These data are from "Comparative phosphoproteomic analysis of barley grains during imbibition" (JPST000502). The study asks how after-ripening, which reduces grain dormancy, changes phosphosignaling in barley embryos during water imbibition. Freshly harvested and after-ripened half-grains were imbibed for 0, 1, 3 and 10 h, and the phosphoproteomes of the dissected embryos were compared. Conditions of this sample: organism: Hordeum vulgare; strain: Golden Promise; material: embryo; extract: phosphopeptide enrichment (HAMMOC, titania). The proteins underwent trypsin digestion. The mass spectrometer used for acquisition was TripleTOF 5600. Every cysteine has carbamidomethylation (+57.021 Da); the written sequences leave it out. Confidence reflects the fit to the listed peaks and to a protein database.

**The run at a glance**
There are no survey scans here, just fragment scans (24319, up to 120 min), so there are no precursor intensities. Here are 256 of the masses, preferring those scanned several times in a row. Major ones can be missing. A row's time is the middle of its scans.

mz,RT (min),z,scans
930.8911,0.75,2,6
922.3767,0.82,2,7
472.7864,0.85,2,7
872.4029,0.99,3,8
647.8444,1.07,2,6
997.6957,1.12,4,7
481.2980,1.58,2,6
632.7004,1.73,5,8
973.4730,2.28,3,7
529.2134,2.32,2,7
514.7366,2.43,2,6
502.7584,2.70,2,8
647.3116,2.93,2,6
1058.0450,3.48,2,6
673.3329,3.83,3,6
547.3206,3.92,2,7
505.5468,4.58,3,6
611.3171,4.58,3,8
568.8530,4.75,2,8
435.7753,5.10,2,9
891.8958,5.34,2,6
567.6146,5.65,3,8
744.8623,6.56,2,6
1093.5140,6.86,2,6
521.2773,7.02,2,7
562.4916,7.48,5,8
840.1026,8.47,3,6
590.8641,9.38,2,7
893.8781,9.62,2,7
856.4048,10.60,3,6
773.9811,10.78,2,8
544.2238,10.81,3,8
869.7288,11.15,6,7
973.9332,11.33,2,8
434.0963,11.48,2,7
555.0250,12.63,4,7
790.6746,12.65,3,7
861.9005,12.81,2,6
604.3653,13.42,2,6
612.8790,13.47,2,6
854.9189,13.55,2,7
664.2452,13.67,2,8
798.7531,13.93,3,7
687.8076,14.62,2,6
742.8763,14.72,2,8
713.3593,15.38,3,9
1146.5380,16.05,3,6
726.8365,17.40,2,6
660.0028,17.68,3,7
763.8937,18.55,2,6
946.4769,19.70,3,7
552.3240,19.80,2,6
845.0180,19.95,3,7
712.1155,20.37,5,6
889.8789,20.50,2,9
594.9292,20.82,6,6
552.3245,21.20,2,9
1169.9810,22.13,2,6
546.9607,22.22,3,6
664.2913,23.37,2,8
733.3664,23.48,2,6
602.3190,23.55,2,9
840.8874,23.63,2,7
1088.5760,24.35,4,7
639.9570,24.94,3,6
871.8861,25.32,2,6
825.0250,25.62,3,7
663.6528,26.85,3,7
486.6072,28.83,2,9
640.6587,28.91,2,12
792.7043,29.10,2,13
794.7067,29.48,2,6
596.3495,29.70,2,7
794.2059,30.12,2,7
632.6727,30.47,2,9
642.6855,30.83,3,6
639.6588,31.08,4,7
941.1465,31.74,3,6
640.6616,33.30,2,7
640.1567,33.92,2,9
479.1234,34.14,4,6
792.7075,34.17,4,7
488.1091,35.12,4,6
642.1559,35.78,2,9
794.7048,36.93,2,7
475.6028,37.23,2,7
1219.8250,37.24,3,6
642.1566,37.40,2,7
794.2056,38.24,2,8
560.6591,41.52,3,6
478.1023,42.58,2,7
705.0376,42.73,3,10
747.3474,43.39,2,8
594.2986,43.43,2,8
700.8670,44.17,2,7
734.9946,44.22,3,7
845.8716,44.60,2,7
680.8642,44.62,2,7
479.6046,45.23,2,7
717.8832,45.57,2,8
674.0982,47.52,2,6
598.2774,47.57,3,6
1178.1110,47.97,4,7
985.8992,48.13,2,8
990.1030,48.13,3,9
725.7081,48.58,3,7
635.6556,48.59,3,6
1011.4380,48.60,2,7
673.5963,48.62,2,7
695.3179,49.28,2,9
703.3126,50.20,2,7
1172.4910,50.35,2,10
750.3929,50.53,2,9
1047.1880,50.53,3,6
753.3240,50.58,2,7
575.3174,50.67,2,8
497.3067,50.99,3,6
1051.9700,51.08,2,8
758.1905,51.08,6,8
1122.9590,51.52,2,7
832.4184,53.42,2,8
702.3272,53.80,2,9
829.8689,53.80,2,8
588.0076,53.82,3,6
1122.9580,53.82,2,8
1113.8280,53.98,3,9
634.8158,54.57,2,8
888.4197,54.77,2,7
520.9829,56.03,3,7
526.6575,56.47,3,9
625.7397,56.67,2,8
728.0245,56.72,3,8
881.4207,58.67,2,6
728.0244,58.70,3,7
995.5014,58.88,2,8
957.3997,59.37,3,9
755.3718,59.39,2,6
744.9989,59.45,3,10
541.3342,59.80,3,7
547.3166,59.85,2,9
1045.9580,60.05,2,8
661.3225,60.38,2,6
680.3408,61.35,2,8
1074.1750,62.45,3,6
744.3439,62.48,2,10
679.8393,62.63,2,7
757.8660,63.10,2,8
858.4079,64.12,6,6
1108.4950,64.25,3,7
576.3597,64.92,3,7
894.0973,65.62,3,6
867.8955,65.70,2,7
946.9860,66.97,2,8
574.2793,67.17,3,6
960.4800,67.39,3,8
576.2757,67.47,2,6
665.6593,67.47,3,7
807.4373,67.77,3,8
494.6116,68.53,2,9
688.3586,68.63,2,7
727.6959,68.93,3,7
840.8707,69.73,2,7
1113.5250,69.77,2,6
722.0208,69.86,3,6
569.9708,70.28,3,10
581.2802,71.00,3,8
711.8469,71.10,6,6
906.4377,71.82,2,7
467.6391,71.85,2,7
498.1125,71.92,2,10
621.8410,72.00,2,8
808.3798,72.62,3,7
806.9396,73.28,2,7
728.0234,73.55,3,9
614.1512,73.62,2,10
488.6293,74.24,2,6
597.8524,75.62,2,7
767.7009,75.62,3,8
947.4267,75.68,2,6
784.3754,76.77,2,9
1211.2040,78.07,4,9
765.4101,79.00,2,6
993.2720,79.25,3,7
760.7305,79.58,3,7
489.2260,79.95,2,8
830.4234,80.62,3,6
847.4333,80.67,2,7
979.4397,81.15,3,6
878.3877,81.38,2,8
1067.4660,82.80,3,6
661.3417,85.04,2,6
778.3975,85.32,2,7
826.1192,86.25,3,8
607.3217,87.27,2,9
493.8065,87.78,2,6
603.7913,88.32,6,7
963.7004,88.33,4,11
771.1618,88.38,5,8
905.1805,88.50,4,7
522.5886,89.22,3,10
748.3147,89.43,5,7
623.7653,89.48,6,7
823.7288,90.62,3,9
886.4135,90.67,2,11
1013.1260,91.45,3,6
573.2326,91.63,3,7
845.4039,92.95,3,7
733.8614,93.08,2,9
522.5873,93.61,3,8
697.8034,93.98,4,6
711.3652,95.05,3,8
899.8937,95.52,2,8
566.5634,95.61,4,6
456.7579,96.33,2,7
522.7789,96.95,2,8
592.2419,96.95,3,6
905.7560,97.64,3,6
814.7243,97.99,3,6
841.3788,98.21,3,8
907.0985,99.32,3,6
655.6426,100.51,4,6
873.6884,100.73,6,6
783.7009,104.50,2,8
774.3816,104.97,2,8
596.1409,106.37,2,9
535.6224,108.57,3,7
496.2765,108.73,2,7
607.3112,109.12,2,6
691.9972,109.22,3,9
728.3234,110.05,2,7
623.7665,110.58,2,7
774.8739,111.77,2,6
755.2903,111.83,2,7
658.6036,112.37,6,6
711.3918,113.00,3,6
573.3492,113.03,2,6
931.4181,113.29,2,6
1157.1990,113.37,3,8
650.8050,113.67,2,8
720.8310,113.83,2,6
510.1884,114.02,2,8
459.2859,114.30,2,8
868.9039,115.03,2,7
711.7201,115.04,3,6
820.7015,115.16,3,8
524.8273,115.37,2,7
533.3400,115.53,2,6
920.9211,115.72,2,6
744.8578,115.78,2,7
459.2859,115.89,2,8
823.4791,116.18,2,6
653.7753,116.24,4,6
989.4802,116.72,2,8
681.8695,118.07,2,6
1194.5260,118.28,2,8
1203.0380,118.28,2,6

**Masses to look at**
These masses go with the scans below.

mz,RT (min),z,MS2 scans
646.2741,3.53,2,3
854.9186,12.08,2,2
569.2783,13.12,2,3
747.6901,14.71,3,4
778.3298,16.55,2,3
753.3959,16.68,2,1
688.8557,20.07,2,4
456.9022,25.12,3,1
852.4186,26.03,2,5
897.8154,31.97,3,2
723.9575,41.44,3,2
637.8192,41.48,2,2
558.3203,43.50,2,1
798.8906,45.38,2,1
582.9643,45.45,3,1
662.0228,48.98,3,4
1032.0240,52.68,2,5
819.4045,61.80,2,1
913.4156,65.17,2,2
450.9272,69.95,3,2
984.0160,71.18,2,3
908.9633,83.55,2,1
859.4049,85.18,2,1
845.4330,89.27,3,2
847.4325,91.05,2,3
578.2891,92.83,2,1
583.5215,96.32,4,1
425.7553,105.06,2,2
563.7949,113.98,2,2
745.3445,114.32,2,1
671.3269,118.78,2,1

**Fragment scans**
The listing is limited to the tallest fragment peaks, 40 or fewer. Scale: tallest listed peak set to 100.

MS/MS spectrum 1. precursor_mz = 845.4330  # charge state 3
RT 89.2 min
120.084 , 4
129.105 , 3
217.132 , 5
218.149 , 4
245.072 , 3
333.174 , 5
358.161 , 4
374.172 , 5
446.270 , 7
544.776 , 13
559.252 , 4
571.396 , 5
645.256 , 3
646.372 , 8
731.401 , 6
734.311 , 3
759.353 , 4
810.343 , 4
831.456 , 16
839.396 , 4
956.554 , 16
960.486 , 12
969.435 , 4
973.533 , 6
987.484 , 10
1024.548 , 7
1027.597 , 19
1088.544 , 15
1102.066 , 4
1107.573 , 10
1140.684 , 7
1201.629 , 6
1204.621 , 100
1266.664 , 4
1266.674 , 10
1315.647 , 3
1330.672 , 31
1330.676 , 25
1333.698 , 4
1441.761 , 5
Shortlist:
1) KRVEAM(+15.99)IEDLEPFEGQSLLDAK: 90%
Peak annotations:
y2 218.149
y3 333.174
int. IED 358.161
int. EPF 374.172
b9^2 544.776
int. PFEGQ 559.252
y6 646.372
b6 731.401
y8 831.456
y9 960.486
b9-CH4SO 1024.548
b9 1088.544
y10 1107.573
b10 1201.629
y11 1204.621
b11-CH4SO 1266.674
y12-H2O 1315.647
b11 1330.672

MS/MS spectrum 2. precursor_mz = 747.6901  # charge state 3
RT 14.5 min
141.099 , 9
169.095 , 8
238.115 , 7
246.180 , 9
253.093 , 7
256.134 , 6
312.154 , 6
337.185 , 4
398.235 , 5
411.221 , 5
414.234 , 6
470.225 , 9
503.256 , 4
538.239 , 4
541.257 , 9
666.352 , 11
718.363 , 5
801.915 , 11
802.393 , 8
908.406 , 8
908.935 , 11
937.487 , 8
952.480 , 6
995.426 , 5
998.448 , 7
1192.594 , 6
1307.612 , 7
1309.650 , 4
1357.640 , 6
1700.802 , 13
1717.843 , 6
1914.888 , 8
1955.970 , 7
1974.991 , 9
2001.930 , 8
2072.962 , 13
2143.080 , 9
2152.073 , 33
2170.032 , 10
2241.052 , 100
Shortlist:
1) APASVDPVVDDVSRS(+79.97)PAHDVK: 80%
2) APASVDPVVDDVS(+79.97)RSPAHDVK: 15%
Peak annotations, assuming the first:
b2 169.095
y2 246.180
int. VDP 312.154
int. VDPV 411.221
int. PASVD 470.225
b6 541.257
y6 666.352
y15-H3PO4^2 801.915
y14^2 802.393
y16^2 908.406
y18-H3PO4^2 952.480
b19^2 998.448
y11-H3PO4 1192.594
y12-H3PO4 1307.612
y15 1700.802
y16-H3PO4 1717.843
y17 1914.888
y19-H3PO4 1974.991
y18 2001.930
y19 2072.962
y20 2170.032
precursor 2241.052

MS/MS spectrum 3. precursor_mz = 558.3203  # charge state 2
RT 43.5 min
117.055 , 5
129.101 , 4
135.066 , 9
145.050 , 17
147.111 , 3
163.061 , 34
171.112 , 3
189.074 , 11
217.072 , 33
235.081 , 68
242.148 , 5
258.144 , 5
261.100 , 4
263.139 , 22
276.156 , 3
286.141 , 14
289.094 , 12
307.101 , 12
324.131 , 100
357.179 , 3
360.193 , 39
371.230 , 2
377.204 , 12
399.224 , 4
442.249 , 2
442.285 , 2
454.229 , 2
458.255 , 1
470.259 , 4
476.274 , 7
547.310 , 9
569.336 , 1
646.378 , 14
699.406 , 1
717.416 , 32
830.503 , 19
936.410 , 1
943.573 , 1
Shortlist:
1) GDILAVAVTEK: 99%
Peak annotations:
y1-H2O 129.101
y1 147.111
int. AVA 242.148
a3 258.144
y2 276.156
b3 286.141
a4 371.230
y3 377.204
b4 399.224
y4-H2O 458.255
b5 470.259
y4 476.274
y5 547.310
b6 569.336
y6 646.378
y7-H2O 699.406
y7 717.416
y8 830.503
y9 943.573

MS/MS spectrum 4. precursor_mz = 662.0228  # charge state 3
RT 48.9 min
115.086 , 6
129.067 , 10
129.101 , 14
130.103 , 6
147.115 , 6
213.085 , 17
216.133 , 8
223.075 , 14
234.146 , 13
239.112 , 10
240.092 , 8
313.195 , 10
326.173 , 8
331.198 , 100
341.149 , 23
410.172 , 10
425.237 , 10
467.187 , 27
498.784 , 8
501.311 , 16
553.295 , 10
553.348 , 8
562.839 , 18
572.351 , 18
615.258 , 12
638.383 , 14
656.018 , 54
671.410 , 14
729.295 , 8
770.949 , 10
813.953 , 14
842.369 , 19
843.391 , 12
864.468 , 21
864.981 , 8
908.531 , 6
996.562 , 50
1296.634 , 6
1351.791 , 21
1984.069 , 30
Shortlist:
1) QQTSGMGGIKPDLVAGIPSK: 99%
Peak annotations:
int. AG 129.067
y1-H2O 129.101
y1 147.115
y2-H2O 216.133
y2 234.146
b2-H2O 239.112
int. PDL 326.173
y3 331.198
b3-NH3 341.149
y10^2 498.784
y5 501.311
y11^2 562.839
y6 572.351
b6-H2O 615.258
precursor-H2O^3 656.018
y7 671.410
b8-H2O 729.295
y17^2 813.953
b9-H2O 842.369
y18^2 864.468
y10 996.562
b13-NH3 1296.634
y14 1351.791
precursor 1984.069

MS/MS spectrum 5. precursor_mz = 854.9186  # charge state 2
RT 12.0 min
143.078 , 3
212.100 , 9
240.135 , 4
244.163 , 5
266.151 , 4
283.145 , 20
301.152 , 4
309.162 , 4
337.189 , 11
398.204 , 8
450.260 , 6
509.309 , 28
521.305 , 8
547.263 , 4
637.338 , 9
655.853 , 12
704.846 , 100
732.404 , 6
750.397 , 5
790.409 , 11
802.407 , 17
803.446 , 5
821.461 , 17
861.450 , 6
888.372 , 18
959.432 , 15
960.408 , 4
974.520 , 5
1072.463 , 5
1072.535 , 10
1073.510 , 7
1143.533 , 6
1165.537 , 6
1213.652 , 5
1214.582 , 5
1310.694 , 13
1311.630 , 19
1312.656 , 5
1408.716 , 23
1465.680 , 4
Shortlist:
1) AASAPPAALAPDS(+79.97)PPAPK: 99%
Peak annotations:
b3-H2O 212.100
int. PAA 240.135
y2 244.163
int. APP 266.151
b4-H2O 283.145
b4 301.152
int. APPA 337.189
b5 398.204
y5 509.309
int. PPAALA 521.305
b8 637.338
y14-H3PO4^2 655.853
y14^2 704.846
b9-H2O 732.404
y8-H3PO4 790.409
b10-H2O 803.446
b10 821.461
y9-H3PO4 861.450
y8 888.372
y9 959.432
y10-H3PO4 974.520
y11 1143.533
y13-H3PO4 1213.652
y12 1214.582
y14-H3PO4 1310.694
y13 1311.630
b16 1465.680

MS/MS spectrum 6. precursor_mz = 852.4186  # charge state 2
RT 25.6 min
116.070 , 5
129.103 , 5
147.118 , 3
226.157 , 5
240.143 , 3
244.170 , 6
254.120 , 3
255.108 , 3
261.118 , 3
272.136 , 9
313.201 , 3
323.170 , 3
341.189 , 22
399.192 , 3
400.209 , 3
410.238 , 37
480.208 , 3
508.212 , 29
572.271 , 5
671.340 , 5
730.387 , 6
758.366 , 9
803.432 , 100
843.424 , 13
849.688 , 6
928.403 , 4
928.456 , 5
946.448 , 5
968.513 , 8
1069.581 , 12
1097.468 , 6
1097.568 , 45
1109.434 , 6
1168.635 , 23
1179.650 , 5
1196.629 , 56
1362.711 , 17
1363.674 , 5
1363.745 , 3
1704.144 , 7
Shortlist:
1) RDQTAVSPLEVPS(+79.97)PK: 99%
Peak annotations:
y2 244.170
b2-H2O 254.120
b2-NH3 255.108
b2 272.136
y4-H3PO4 410.238
y4 508.212
b5 572.271
b6 671.340
b14-H3PO4^2 730.387
b7 758.366
precursor-H3PO4^2 803.432
precursor-H2O^2 843.424
y8-H2O 928.456
y8 946.448
b9 968.513
b10 1097.568
b11 1196.629
b13-H3PO4 1362.711

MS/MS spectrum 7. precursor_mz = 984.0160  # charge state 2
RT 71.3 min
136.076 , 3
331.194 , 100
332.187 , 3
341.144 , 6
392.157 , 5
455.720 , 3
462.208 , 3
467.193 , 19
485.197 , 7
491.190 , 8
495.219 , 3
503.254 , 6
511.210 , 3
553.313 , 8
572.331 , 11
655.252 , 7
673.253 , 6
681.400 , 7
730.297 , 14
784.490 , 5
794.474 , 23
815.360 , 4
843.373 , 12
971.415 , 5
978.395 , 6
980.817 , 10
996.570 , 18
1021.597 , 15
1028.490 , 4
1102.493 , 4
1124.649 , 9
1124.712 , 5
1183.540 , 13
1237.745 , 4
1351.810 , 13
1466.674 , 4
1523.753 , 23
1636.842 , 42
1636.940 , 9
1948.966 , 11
Compared with scan 4, the neutral mass is about 17.03 Da lighter. The peaks in common include scan 4's y3, y10 and y14.
Shortlist:
1) (-17.03)-QQTSGMGGIKPDLVAGIPSK: 99%
Peak annotations:
y3 331.194
b3 341.144
b5-H2O 467.193
b5 485.197
y6 572.331
b7-H2O 655.252
b7 673.253
y8 784.490
b9 843.373
y10 996.570
y11 1124.649
b12 1183.540
y12 1237.745
y14 1351.810
b16 1523.753
b17 1636.842

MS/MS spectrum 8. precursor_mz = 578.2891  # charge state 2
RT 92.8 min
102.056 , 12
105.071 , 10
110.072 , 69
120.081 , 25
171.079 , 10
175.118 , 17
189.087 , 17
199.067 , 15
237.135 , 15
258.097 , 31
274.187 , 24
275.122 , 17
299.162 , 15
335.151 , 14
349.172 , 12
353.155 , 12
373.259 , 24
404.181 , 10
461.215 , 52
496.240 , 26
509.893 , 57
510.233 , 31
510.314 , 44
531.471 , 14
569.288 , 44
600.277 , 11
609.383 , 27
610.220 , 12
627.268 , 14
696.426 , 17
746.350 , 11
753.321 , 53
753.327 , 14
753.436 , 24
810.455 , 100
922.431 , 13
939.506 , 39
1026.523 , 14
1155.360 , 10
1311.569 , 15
Shortlist:
1) ESEGGSVHVVR: 99%
Peak annotations:
a1 102.056
immonium H 110.072
y1 175.118
a2 189.087
int. VH 237.135
y2 274.187
y3 373.259
y4 510.314
precursor-H2O^2 569.288
y5 609.383
y6 696.426
y7 753.436
y8 810.455
y9 939.506
y10 1026.523

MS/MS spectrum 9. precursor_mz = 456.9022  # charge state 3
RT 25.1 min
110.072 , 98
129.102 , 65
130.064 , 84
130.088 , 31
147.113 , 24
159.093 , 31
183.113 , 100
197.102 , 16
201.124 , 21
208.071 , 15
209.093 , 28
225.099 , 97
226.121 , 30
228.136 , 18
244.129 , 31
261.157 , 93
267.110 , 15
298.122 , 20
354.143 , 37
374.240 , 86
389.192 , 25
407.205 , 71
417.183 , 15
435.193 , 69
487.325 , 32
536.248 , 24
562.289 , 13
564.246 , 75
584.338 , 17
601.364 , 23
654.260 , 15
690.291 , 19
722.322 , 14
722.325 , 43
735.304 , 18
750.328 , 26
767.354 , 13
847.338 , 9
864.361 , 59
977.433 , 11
Shortlist:
1) EVSHEWNLINK: 99%
Peak annotations:
immonium H 110.072
y1-H2O 129.102
y1-NH3 130.088
y1 147.113
immonium W 159.093
int. SH-CO 197.102
a2 201.124
int. SH 225.099
int. NL 228.136
y2-NH3 244.129
y2 261.157
int. HE 267.110
int. SHE 354.143
y3 374.240
b4-H2O 435.193
y4 487.325
b5-H2O 564.246
y5-NH3 584.338
y5 601.364
b6-H2O 750.328
b7-H2O 864.361

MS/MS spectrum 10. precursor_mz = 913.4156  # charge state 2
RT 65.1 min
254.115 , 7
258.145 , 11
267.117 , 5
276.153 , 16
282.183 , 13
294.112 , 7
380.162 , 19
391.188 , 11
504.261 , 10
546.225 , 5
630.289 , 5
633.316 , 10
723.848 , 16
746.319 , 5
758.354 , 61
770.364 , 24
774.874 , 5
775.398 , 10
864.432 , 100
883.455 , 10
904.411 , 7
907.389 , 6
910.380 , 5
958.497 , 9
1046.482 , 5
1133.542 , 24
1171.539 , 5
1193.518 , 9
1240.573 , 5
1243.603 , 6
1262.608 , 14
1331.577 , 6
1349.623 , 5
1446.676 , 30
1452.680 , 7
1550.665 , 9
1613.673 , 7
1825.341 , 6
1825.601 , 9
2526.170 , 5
Shortlist:
1) VLS(+79.97)PSESYIHELDEK: 99%
Peak annotations:
y2-H2O 258.145
y2 276.153
b3-H3PO4 282.183
b3 380.162
y3 391.188
y4 504.261
b5-H2O 546.225
y5 633.316
y12^2 723.848
y13-H3PO4^2 758.354
y6 770.364
precursor-H3PO4^2 864.432
y7 883.455
precursor-H2O^2 904.411
b9-H3PO4 958.497
y9 1133.542
b10 1193.518
y10 1262.608
y11 1349.623
y12 1446.676
b13-H3PO4 1452.680
b13 1550.665
y13 1613.673

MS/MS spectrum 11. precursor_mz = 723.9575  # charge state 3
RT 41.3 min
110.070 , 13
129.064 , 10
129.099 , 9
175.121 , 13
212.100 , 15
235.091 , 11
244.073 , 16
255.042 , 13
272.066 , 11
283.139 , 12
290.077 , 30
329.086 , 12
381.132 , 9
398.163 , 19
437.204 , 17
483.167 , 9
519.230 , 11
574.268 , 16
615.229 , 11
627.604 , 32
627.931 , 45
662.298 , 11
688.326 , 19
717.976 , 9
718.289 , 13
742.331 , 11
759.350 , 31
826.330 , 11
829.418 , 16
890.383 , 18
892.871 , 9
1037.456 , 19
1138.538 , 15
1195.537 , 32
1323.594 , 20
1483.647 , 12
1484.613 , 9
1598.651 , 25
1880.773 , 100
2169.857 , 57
Shortlist:
1) ECPNADCGAGTFMANHFDR: 99%
Peak annotations:
immonium H 110.070
int. GA 129.064
y1 175.121
int. PN 212.100
b2-H2O 272.066
int. PNA 283.139
b2 290.077
int. PNAD 398.163
b4-H2O 483.167
y8^2 519.230
y4 574.268
y12^2 662.298
y5 688.326
precursor-NH3^3 718.289
y6-NH3 742.331
y6 759.350
y15-H2O^2 826.330
y7 890.383
y8 1037.456
y10 1195.537
y12 1323.594
y13 1483.647
y14 1598.651
y17 1880.773
precursor 2169.857

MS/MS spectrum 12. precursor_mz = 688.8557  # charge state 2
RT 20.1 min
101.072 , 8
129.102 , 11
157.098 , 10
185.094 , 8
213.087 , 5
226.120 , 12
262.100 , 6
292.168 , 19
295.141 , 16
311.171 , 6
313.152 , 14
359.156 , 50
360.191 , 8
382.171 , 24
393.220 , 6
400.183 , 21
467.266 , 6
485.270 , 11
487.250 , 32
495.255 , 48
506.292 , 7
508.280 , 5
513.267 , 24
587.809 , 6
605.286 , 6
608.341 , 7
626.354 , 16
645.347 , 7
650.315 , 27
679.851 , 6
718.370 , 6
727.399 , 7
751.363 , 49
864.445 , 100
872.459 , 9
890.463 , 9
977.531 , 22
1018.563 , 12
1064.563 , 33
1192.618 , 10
Shortlist:
1) SPQSIITYKPDQ: 99%
Peak annotations:
immonium Q 101.072
a2 157.098
b2 185.094
int. PD 213.087
int. PQ 226.120
y2 262.100
int. YK 292.168
b3-H2O 295.141
b3 313.152
y3 359.156
b4-H2O 382.171
b4 400.183
a5 485.270
y4 487.250
b5-H2O 495.255
b5 513.267
y10-H2O^2 587.809
b6-H2O 608.341
b6 626.354
y11^2 645.347
y5 650.315
precursor-H2O^2 679.851
b7 727.399
y6 751.363
y7 864.445
b8-H2O 872.459
b8 890.463
y8 977.531
b9 1018.563
y9 1064.563
y10 1192.618

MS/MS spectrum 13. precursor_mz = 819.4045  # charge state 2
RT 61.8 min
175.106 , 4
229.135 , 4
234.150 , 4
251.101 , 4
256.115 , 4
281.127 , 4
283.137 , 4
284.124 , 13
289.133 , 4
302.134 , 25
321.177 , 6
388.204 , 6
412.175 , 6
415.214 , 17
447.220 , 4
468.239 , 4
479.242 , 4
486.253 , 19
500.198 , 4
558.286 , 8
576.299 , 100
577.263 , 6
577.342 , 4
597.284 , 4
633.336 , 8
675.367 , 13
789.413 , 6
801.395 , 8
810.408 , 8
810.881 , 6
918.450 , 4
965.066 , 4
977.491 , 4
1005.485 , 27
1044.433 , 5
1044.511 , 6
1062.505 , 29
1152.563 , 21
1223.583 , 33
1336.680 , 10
Shortlist:
1) DSVLAFSENVPGTSSK: 99%
Peak annotations:
y2 234.150
b3-H2O 284.124
b3 302.134
y3 321.177
b4 415.214
b5-H2O 468.239
y5 479.242
b5 486.253
y6-H2O 558.286
y6 576.299
b6 633.336
y7 675.367
y8 789.413
precursor-H2O^2 810.408
precursor-NH3^2 810.881
y9 918.450
y10 1005.485
b10-H2O 1044.511
b10 1062.505
y11 1152.563
y12 1223.583
y13 1336.680

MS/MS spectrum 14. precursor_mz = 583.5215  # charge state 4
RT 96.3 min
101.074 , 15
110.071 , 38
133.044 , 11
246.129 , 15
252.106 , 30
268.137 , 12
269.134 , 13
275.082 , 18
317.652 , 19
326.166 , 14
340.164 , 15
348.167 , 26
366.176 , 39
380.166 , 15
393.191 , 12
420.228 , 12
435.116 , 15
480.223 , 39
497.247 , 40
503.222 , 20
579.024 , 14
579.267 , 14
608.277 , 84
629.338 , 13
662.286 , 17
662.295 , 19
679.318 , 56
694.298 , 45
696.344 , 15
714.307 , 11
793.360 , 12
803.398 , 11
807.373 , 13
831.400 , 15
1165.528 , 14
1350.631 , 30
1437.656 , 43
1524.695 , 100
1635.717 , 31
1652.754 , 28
Shortlist:
1) DLHNQAQSSGDRQTVCNCLK: 99%
Peak annotations:
immonium H 110.071
immonium C(cam) 133.044
int. CN 275.082
b6^2 340.164
b3-H2O 348.167
b3 366.176
y3 420.228
int. CNC 435.116
b4 480.223
y8-NH3^2 503.222
precursor-H2O^4 579.024
precursor-NH3^4 579.267
b5 608.277
b6-NH3 662.286
b6 679.318
y5 694.298
y6 793.360
b7 807.373
y11 1350.631
b13 1437.656
y13 1524.695
y14-NH3 1635.717
y14 1652.754

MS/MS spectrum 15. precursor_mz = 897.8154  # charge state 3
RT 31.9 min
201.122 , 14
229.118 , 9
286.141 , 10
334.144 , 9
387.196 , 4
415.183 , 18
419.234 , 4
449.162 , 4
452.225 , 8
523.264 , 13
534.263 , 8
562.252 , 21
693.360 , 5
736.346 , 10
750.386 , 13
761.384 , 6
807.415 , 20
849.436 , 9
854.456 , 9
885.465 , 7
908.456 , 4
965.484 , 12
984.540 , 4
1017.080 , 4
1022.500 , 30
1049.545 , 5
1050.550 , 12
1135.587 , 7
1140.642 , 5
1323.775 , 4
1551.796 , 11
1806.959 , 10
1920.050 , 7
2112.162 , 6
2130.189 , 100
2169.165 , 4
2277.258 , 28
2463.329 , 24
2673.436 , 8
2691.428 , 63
Shortlist:
1) DIGEFPLIVRPAFTLGGTGGGIAYNR: 99%
Peak annotations:
a2 201.122
b2 229.118
b3 286.141
b4 415.183
y3 452.225
y4 523.264
b5 562.252
y6 693.360
y7 750.386
y8 807.415
y17^2 854.456
b8 885.465
y9 908.456
y10 965.484
b9 984.540
y20^2 1017.080
y11 1022.500
y12 1135.587
b10 1140.642
y16 1551.796
y18 1806.959
y19 1920.050
y21-H2O 2112.162
y21 2130.189
b22 2169.165
y22 2277.258
y24 2463.329
precursor 2691.428

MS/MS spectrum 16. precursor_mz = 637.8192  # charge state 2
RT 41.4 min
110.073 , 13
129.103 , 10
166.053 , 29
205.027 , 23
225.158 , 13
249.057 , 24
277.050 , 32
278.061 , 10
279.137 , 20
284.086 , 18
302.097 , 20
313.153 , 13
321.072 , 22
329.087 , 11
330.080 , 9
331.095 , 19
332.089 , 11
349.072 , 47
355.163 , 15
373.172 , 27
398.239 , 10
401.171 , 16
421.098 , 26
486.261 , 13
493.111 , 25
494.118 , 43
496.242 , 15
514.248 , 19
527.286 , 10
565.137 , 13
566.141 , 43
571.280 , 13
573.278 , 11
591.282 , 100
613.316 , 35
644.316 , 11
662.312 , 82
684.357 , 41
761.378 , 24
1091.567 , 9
Shortlist:
1) EGDVIVAPAGSIM(+15.99): 99%
Peak annotations:
y1 166.053
y2 279.137
b3-H2O 284.086
b3 302.097
a4 373.172
b4 401.171
b5-H2O 496.242
b5 514.248
y6-H2O 573.278
y6 591.282
b6 613.316
y7-H2O 644.316
y7 662.312
b7 684.357
y8 761.378
b12-H2O 1091.567

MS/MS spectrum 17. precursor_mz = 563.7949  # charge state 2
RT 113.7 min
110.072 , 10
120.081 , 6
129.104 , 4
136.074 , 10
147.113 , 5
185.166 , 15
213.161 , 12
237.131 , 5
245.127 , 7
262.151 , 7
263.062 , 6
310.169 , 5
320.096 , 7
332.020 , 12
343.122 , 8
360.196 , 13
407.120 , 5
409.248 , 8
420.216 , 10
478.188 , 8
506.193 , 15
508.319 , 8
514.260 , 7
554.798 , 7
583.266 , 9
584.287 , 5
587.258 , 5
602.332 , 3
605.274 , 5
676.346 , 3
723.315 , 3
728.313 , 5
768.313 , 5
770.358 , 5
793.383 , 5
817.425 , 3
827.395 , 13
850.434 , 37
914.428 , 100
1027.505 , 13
Shortlist:
1) VLSGM(+15.99)DVVYK: 99%
Peak annotations:
immonium Y 136.074
y1 147.113
a2 185.166
b2 213.161
int. SGM(+15.99)D 407.120
y3 409.248
y4 508.319
y9^2 514.260
precursor-H2O^2 554.798
b8 817.425
y7 827.395
y8-CH4SO 850.434
y8 914.428
y9 1027.505

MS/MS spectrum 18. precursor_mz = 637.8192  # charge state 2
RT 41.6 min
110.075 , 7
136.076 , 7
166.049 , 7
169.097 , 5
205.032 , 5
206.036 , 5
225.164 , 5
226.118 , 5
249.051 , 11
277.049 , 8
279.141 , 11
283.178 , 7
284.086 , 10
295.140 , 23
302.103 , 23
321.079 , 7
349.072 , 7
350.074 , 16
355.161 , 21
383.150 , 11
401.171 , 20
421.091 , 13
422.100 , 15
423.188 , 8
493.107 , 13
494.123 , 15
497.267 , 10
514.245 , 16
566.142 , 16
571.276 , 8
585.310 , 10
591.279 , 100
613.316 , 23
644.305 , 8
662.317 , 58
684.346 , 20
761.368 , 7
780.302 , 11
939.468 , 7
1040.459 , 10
The same precursor as scan 16 and at about the same time. Recurring here: scan 16's b3, b4, b5, b6, b7, y2, y6 and y7.
Shortlist:
1) EGDVIVAPAGSIM(+15.99): 99%
Peak annotations:
int. AP 169.097
int. PAG 226.118
y2 279.141
b3-H2O 284.086
b3 302.103
b4-H2O 383.150
b4 401.171
y4 423.188
b5 514.245
y6 591.279
b6 613.316
y7-H2O 644.305
y7 662.317
b7 684.346

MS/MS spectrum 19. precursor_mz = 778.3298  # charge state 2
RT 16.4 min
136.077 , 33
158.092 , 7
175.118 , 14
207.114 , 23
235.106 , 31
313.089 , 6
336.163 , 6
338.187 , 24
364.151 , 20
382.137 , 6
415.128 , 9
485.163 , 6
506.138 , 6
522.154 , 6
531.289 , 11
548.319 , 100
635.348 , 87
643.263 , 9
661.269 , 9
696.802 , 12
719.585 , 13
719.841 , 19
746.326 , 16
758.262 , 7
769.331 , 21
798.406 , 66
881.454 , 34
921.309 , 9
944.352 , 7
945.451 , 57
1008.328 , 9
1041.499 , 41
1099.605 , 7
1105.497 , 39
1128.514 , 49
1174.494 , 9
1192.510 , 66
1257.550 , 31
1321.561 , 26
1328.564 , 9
Shortlist:
1) YAESCM(+15.99)YSPIYR: 99%
Peak annotations:
immonium Y 136.077
y1-NH3 158.092
y1 175.118
a2 207.114
b2 235.106
y2 338.187
b3 364.151
y4-NH3 531.289
y4 548.319
y5 635.348
y10^2 661.269
y11^2 696.802
b6 758.262
precursor-H2O^2 769.331
y6 798.406
y7-CH4SO 881.454
b7 921.309
y7 945.451
b8 1008.328
y8 1105.497
y9-CH4SO 1128.514
y9-H2O 1174.494
y9 1192.510
y10-CH4SO 1257.550
y10 1321.561

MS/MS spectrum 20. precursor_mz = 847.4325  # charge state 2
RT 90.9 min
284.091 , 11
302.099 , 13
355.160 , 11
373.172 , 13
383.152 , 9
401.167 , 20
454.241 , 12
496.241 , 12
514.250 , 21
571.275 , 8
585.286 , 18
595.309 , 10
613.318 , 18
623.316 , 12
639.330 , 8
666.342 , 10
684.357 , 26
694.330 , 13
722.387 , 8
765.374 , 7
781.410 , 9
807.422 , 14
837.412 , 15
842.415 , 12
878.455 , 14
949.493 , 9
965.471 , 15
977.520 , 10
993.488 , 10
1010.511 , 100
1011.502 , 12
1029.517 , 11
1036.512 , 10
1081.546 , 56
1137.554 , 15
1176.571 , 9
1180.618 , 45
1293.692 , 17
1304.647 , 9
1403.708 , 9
Compared with scan 16, this peptide measures about 419.23 Da heavier. Shared peaks include that scan's b3, b4, b5, b6 and b7. Shifted by that mass: scan 16's y1 to 585.286 (y5 here), y6 to 1010.511 (y10 here), y7 to 1081.546 (y11 here), y8 to 1180.618 (y12 here).
Shortlist:
1) EGDVIVAPAGSIMHLAN: 99%
Peak annotations:
b3-H2O 284.091
b3 302.099
a4 373.172
b4-H2O 383.152
b4 401.167
y4 454.241
b5-H2O 496.241
b5 514.250
y5 585.286
b6-H2O 595.309
b6 613.318
b7-H2O 666.342
b7 684.357
b8 781.410
y8 842.415
y10-NH3 993.488
y10 1010.511
y11 1081.546
y12 1180.618
y13 1293.692

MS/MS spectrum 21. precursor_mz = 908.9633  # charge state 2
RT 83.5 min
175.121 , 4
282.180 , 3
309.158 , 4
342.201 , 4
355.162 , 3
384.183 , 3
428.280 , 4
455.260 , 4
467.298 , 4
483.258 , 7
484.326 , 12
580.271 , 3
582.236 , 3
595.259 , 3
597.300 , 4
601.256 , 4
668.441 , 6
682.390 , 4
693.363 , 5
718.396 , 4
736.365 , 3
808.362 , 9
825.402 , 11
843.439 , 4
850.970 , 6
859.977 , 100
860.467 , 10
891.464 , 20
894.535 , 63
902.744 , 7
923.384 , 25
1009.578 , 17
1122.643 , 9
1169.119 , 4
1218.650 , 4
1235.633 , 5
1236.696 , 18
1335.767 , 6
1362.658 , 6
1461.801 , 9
Shortlist:
1) KEGS(+79.97)VNIDPEALPLVR: 99%
Peak annotations:
y1 175.121
int. ALP 282.180
b4-H3PO4 384.183
y4-NH3 467.298
b5-H3PO4 483.258
y4 484.326
b6-H3PO4 597.300
y6 668.441
b7 808.362
b8-H3PO4 825.402
precursor-H3PO4^2 859.977
y8 894.535
b8 923.384
y9 1009.578
y10 1122.643
b12-H3PO4 1235.633
y11 1236.696
y12 1335.767
y14-H3PO4 1461.801

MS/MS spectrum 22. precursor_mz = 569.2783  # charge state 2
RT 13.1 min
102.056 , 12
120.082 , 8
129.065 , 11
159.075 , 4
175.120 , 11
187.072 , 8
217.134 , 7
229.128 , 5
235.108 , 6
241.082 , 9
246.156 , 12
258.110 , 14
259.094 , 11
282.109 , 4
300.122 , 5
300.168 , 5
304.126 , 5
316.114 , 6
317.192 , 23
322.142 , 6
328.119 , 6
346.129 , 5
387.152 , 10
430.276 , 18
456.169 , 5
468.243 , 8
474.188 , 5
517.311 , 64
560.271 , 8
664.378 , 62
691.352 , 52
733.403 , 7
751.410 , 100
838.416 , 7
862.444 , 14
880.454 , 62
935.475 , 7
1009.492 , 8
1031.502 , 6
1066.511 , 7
Shortlist:
1) AGEESFSLAAR: 99%
Peak annotations:
immonium E 102.056
immonium F 120.082
b2 129.065
int. GE-CO 159.075
y1 175.120
int. GE 187.072
y2-NH3 229.128
int. SF 235.108
int. EE-H2O 241.082
y2 246.156
b3 258.110
int. EE 259.094
y3-NH3 300.168
int. SFS-H2O 304.126
int. GEE 316.114
y3 317.192
int. SFS 322.142
b4 387.152
y4 430.276
b5-H2O 456.169
b5 474.188
y5 517.311
precursor-H2O^2 560.271
y6 664.378
y7-H2O 733.403
y7 751.410
y8-H2O 862.444
y8 880.454
y9 1009.492
y10 1066.511

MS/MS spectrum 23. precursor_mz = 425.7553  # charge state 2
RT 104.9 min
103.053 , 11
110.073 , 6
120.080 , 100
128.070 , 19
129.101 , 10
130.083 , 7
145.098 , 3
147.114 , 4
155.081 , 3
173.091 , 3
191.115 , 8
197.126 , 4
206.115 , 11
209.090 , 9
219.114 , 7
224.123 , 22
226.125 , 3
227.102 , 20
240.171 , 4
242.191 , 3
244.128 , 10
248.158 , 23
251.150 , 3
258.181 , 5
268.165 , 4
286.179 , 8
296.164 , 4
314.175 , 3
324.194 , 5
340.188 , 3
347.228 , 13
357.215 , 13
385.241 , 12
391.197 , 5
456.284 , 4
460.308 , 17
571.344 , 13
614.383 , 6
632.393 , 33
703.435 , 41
Shortlist:
1) LKDFSLK: 25%
2) KDFISLK: 10%
Peak annotations, assuming the first:
immonium F 120.080
y1-H2O 129.101
y1 147.114
b2 242.191
b4-NH3^2 244.128
b5^2 296.164
b3-NH3 340.188
y3 347.228
b3 357.215
int. KDF 391.197

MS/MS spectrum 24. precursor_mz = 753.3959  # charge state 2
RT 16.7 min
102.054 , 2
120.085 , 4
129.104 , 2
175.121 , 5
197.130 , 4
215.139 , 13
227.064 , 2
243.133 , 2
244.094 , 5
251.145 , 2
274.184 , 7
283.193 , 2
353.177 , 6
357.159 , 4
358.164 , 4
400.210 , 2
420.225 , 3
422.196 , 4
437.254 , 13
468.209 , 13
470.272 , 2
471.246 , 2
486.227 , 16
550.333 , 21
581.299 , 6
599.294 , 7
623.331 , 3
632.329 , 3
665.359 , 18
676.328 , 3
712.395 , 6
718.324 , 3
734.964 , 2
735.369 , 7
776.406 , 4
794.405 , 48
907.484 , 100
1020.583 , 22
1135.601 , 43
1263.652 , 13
Shortlist:
1) EIQDILEDIYVR: 99%
Peak annotations:
a1 102.054
y1 175.121
a2 215.139
b2 243.133
int. QD 244.094
y2 274.184
b3-H2O 353.177
y3-NH3 420.225
y3 437.254
b4-H2O 468.209
int. DILE 471.246
b4 486.227
y4 550.333
b5-H2O 581.299
b5 599.294
y10-H2O^2 623.331
y10^2 632.329
y5 665.359
b6 712.395
y6-H2O 776.406
y6 794.405
y7 907.484
y8 1020.583
y9 1135.601
y10 1263.652

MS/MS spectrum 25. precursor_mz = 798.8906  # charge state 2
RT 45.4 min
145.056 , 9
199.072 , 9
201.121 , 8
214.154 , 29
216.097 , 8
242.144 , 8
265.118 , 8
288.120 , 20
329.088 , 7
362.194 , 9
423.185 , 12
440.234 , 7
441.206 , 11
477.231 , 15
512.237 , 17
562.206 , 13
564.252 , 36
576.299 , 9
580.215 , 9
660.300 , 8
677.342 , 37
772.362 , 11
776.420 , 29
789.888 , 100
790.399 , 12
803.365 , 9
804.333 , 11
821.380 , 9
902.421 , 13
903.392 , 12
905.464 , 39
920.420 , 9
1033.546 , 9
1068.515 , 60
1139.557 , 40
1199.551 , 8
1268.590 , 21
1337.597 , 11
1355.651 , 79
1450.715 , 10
Shortlist:
1) QISEAYEVLSDSQK: 99%
Peak annotations:
a2 214.154
int. SQ 216.097
int. SEA 288.120
b4-NH3 441.206
y4 477.231
b5-NH3 512.237
y5 564.252
y6 677.342
y7 776.420
precursor-H2O^2 789.888
b7-H2O 803.365
b7-NH3 804.333
b7 821.380
b8-H2O 902.421
b8-NH3 903.392
y8 905.464
b8 920.420
y9 1068.515
y10 1139.557
y11 1268.590
y12-H2O 1337.597
y12 1355.651
y13-H2O 1450.715

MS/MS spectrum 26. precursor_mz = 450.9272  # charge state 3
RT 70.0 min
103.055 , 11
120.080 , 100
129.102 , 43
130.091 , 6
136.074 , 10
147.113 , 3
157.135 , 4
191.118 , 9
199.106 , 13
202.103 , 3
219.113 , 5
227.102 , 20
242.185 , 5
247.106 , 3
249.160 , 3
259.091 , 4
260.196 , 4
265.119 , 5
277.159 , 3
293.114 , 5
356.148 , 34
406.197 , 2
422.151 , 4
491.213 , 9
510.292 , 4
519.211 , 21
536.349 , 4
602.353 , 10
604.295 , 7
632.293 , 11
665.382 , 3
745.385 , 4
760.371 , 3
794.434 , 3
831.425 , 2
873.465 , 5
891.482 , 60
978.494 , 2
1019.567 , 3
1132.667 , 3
Shortlist:
1) FALKPEEYILK: 99%
Peak annotations:
immonium F 120.080
y1-H2O 129.102
immonium Y 136.074
y1 147.113
a2 191.118
int. PE-CO 199.106
b2 219.113
int. PE 227.102
y2-H2O 242.185
int. EE 259.091
y2 260.196
int. EY-CO 265.119
int. EY 293.114
int. PEE 356.148
int. EYI 406.197
y8^2 510.292
int. PEEY 519.211
y4 536.349
y10^2 602.353
int. PEEYI 632.293
y5 665.382
y6 794.434
y7-H2O 873.465
y7 891.482
b8 978.494
y8 1019.567
y9 1132.667

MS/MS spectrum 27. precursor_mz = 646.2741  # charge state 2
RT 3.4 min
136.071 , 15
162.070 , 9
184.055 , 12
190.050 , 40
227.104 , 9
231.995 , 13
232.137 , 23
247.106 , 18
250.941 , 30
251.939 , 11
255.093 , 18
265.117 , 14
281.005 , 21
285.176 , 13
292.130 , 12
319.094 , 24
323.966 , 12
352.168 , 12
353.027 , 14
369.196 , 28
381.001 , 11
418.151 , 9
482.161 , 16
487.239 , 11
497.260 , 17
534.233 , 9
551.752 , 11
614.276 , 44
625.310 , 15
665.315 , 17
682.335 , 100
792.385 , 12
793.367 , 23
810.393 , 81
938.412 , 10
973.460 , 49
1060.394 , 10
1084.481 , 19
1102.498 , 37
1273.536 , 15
Shortlist:
1) (+42.01)-M(+15.99)EYQGQQHGR: 90%
Peak annotations:
b1 190.050
y2 232.137
int. YQ 292.130
b2 319.094
y3-NH3 352.168
y3 369.196
b3 482.161
y8^2 487.239
y4 497.260
y9^2 551.752
precursor-CH4SO^2 614.276
y5 625.310
y6-NH3 665.315
y6 682.335
y7-NH3 793.367
y7 810.393
y8 973.460
b8 1060.394
y9-H2O 1084.481
y9 1102.498

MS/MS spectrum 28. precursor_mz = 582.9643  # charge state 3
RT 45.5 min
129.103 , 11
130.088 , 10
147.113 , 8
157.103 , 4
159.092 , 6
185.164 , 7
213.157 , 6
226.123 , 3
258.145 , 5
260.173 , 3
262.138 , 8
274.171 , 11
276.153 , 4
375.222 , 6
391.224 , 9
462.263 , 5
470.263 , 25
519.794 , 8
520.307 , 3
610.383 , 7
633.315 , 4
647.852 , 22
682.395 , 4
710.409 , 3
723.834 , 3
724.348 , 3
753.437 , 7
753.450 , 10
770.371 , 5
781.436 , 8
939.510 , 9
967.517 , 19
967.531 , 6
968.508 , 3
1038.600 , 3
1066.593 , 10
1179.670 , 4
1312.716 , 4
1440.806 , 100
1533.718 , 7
Shortlist:
1) VLSPSESYIHELDEK as its M+1 isotope: 80%
Peak annotations:
y1-H2O 129.103
y1-NH3 130.088
y1 147.113
a2 185.164
b2 213.157
y2-H2O 258.145
y2 276.153
y5 633.315
y12^2 723.834
y6 770.371
y13 1533.718

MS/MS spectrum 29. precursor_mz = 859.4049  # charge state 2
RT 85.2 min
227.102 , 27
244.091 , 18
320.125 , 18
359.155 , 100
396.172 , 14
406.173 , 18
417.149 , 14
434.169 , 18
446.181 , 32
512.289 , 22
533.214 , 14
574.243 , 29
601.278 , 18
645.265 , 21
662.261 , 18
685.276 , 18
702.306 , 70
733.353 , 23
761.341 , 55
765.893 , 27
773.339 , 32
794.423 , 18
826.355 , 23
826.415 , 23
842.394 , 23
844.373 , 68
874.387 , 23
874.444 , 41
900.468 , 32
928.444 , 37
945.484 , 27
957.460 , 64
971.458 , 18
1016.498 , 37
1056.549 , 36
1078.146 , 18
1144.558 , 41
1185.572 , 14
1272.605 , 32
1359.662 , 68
Shortlist:
1) NDGFVEVLAAQQSPEN: 99%
Peak annotations:
int. PE 227.102
y2-H2O 244.091
int. DGF 320.125
y3 359.155
a4 406.173
b4 434.169
y4 446.181
y5 574.243
y6-NH3 685.276
y6 702.306
a7 733.353
b7 761.341
y7 773.339
y8-H2O 826.355
y8 844.373
b8 874.444
b9-NH3 928.444
b9 945.484
y9 957.460
b10 1016.498
y10 1056.549
b11 1144.558
y11 1185.572
b12 1272.605
b13 1359.662

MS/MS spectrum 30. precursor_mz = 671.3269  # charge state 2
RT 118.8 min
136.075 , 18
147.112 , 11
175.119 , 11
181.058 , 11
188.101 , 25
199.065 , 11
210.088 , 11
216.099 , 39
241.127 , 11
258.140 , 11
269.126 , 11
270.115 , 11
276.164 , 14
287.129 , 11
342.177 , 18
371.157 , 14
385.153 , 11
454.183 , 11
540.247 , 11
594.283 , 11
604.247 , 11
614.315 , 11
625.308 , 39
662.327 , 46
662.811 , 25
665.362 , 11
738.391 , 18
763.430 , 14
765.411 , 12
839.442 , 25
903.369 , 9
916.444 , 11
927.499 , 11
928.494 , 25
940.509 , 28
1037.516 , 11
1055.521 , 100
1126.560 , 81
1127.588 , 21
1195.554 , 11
Shortlist:
1) NTADTTIYSVEK: 99%
Peak annotations:
immonium Y 136.075
y1 147.112
a2 188.101
b2 216.099
y2-H2O 258.140
b3-H2O 269.126
b6 604.247
y11^2 614.315
y5 625.308
precursor-H2O^2 662.327
precursor-NH3^2 662.811
y6 738.391
y7 839.442
y8 940.509
y9-H2O 1037.516
y9 1055.521
y10 1126.560
b11 1195.554

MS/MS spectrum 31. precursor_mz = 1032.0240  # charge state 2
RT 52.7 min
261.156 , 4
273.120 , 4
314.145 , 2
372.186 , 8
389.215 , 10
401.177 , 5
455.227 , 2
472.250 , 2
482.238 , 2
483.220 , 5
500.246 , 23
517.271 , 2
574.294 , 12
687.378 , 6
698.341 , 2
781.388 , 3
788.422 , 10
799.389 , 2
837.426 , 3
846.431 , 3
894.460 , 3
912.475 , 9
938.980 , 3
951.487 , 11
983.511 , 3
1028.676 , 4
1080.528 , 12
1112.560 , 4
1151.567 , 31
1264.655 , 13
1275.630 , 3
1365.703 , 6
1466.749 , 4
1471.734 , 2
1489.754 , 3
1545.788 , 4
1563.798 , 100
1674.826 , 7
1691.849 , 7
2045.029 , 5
Shortlist:
1) VSGQQPTTLAEYTLGQGANK: 99%
Peak annotations:
y2 261.156
int. SGQ 273.120
int. GQQ 314.145
b4 372.186
y4 389.215
int. SGQQ 401.177
int. QQPT 455.227
a5 472.250
b5-H2O 482.238
b5-NH3 483.220
b5 500.246
y5 517.271
y6 574.294
y7 687.378
b7 698.341
b8-H2O 781.388
y8 788.422
b8 799.389
y16-H2O^2 837.426
y16^2 846.431
b9-H2O 894.460
b9 912.475
y18^2 938.980
y9 951.487
b10 983.511
y10 1080.528
b11 1112.560
y11 1151.567
y12 1264.655
b12 1275.630
y13 1365.703
y14 1466.749
b14-H2O 1471.734
b14 1489.754
y15-H2O 1545.788
y15 1563.798
b16 1674.826
y16 1691.849

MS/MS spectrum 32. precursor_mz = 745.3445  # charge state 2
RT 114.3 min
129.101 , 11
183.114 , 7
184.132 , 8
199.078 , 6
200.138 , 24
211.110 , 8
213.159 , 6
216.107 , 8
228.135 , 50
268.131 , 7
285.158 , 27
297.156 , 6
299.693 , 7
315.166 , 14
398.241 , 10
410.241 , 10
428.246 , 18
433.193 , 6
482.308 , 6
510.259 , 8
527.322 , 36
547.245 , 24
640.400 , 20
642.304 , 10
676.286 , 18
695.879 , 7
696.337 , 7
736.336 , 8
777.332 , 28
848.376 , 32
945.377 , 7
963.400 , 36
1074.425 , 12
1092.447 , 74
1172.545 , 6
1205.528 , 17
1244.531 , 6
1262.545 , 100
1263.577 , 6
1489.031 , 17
Shortlist:
1) NLGLEDATENDGNK: 99%
Peak annotations:
y1-H2O 129.101
a2 200.138
b2-NH3 211.110
b2 228.135
b3-NH3 268.131
b3 285.158
b4 398.241
b5-NH3 510.259
y5 547.245
b6 642.304
y6 676.286
precursor-H2O^2 736.336
y7 777.332
y8 848.376
y9-H2O 945.377
y9 963.400
y10-H2O 1074.425
y10 1092.447
y11 1205.528
y12-H2O 1244.531
y12 1262.545

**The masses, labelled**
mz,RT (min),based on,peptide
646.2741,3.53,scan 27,(+42.01)-M(+15.99)EYQGQQHGR
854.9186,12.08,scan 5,AASAPPAALAPDS(+79.97)PPAPK
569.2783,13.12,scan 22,AGEESFSLAAR
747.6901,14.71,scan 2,APASVDPVVDDVSRS(+79.97)PAHDVK (site uncertain)
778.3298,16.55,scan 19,YAESCM(+15.99)YSPIYR
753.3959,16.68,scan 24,EIQDILEDIYVR
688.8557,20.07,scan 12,SPQSIITYKPDQ
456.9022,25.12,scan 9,EVSHEWNLINK
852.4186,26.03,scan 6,RDQTAVSPLEVPS(+79.97)PK
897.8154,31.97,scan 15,DIGEFPLIVRPAFTLGGTGGGIAYNR
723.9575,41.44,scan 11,ECPNADCGAGTFMANHFDR
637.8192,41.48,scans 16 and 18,EGDVIVAPAGSIM(+15.99)
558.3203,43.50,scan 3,GDILAVAVTEK
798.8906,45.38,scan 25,QISEAYEVLSDSQK
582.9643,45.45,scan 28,VLSPSESYIHELDEK as its M+1 isotope (uncertain)
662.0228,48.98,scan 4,QQTSGMGGIKPDLVAGIPSK
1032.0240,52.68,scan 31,VSGQQPTTLAEYTLGQGANK
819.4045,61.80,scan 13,DSVLAFSENVPGTSSK
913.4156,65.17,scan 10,VLS(+79.97)PSESYIHELDEK
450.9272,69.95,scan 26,FALKPEEYILK
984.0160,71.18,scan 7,(-17.03)-QQTSGMGGIKPDLVAGIPSK
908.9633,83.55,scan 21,KEGS(+79.97)VNIDPEALPLVR
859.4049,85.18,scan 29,NDGFVEVLAAQQSPEN
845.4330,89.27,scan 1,KRVEAM(+15.99)IEDLEPFEGQSLLDAK
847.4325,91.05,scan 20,EGDVIVAPAGSIMHLAN
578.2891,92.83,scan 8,ESEGGSVHVVR
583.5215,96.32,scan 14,DLHNQAQSSGDRQTVCNCLK
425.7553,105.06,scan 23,LKDFSLK (only a guess)
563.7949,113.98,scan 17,VLSGM(+15.99)DVVYK
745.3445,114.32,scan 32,NLGLEDATENDGNK
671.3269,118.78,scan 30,NTADTTIYSVEK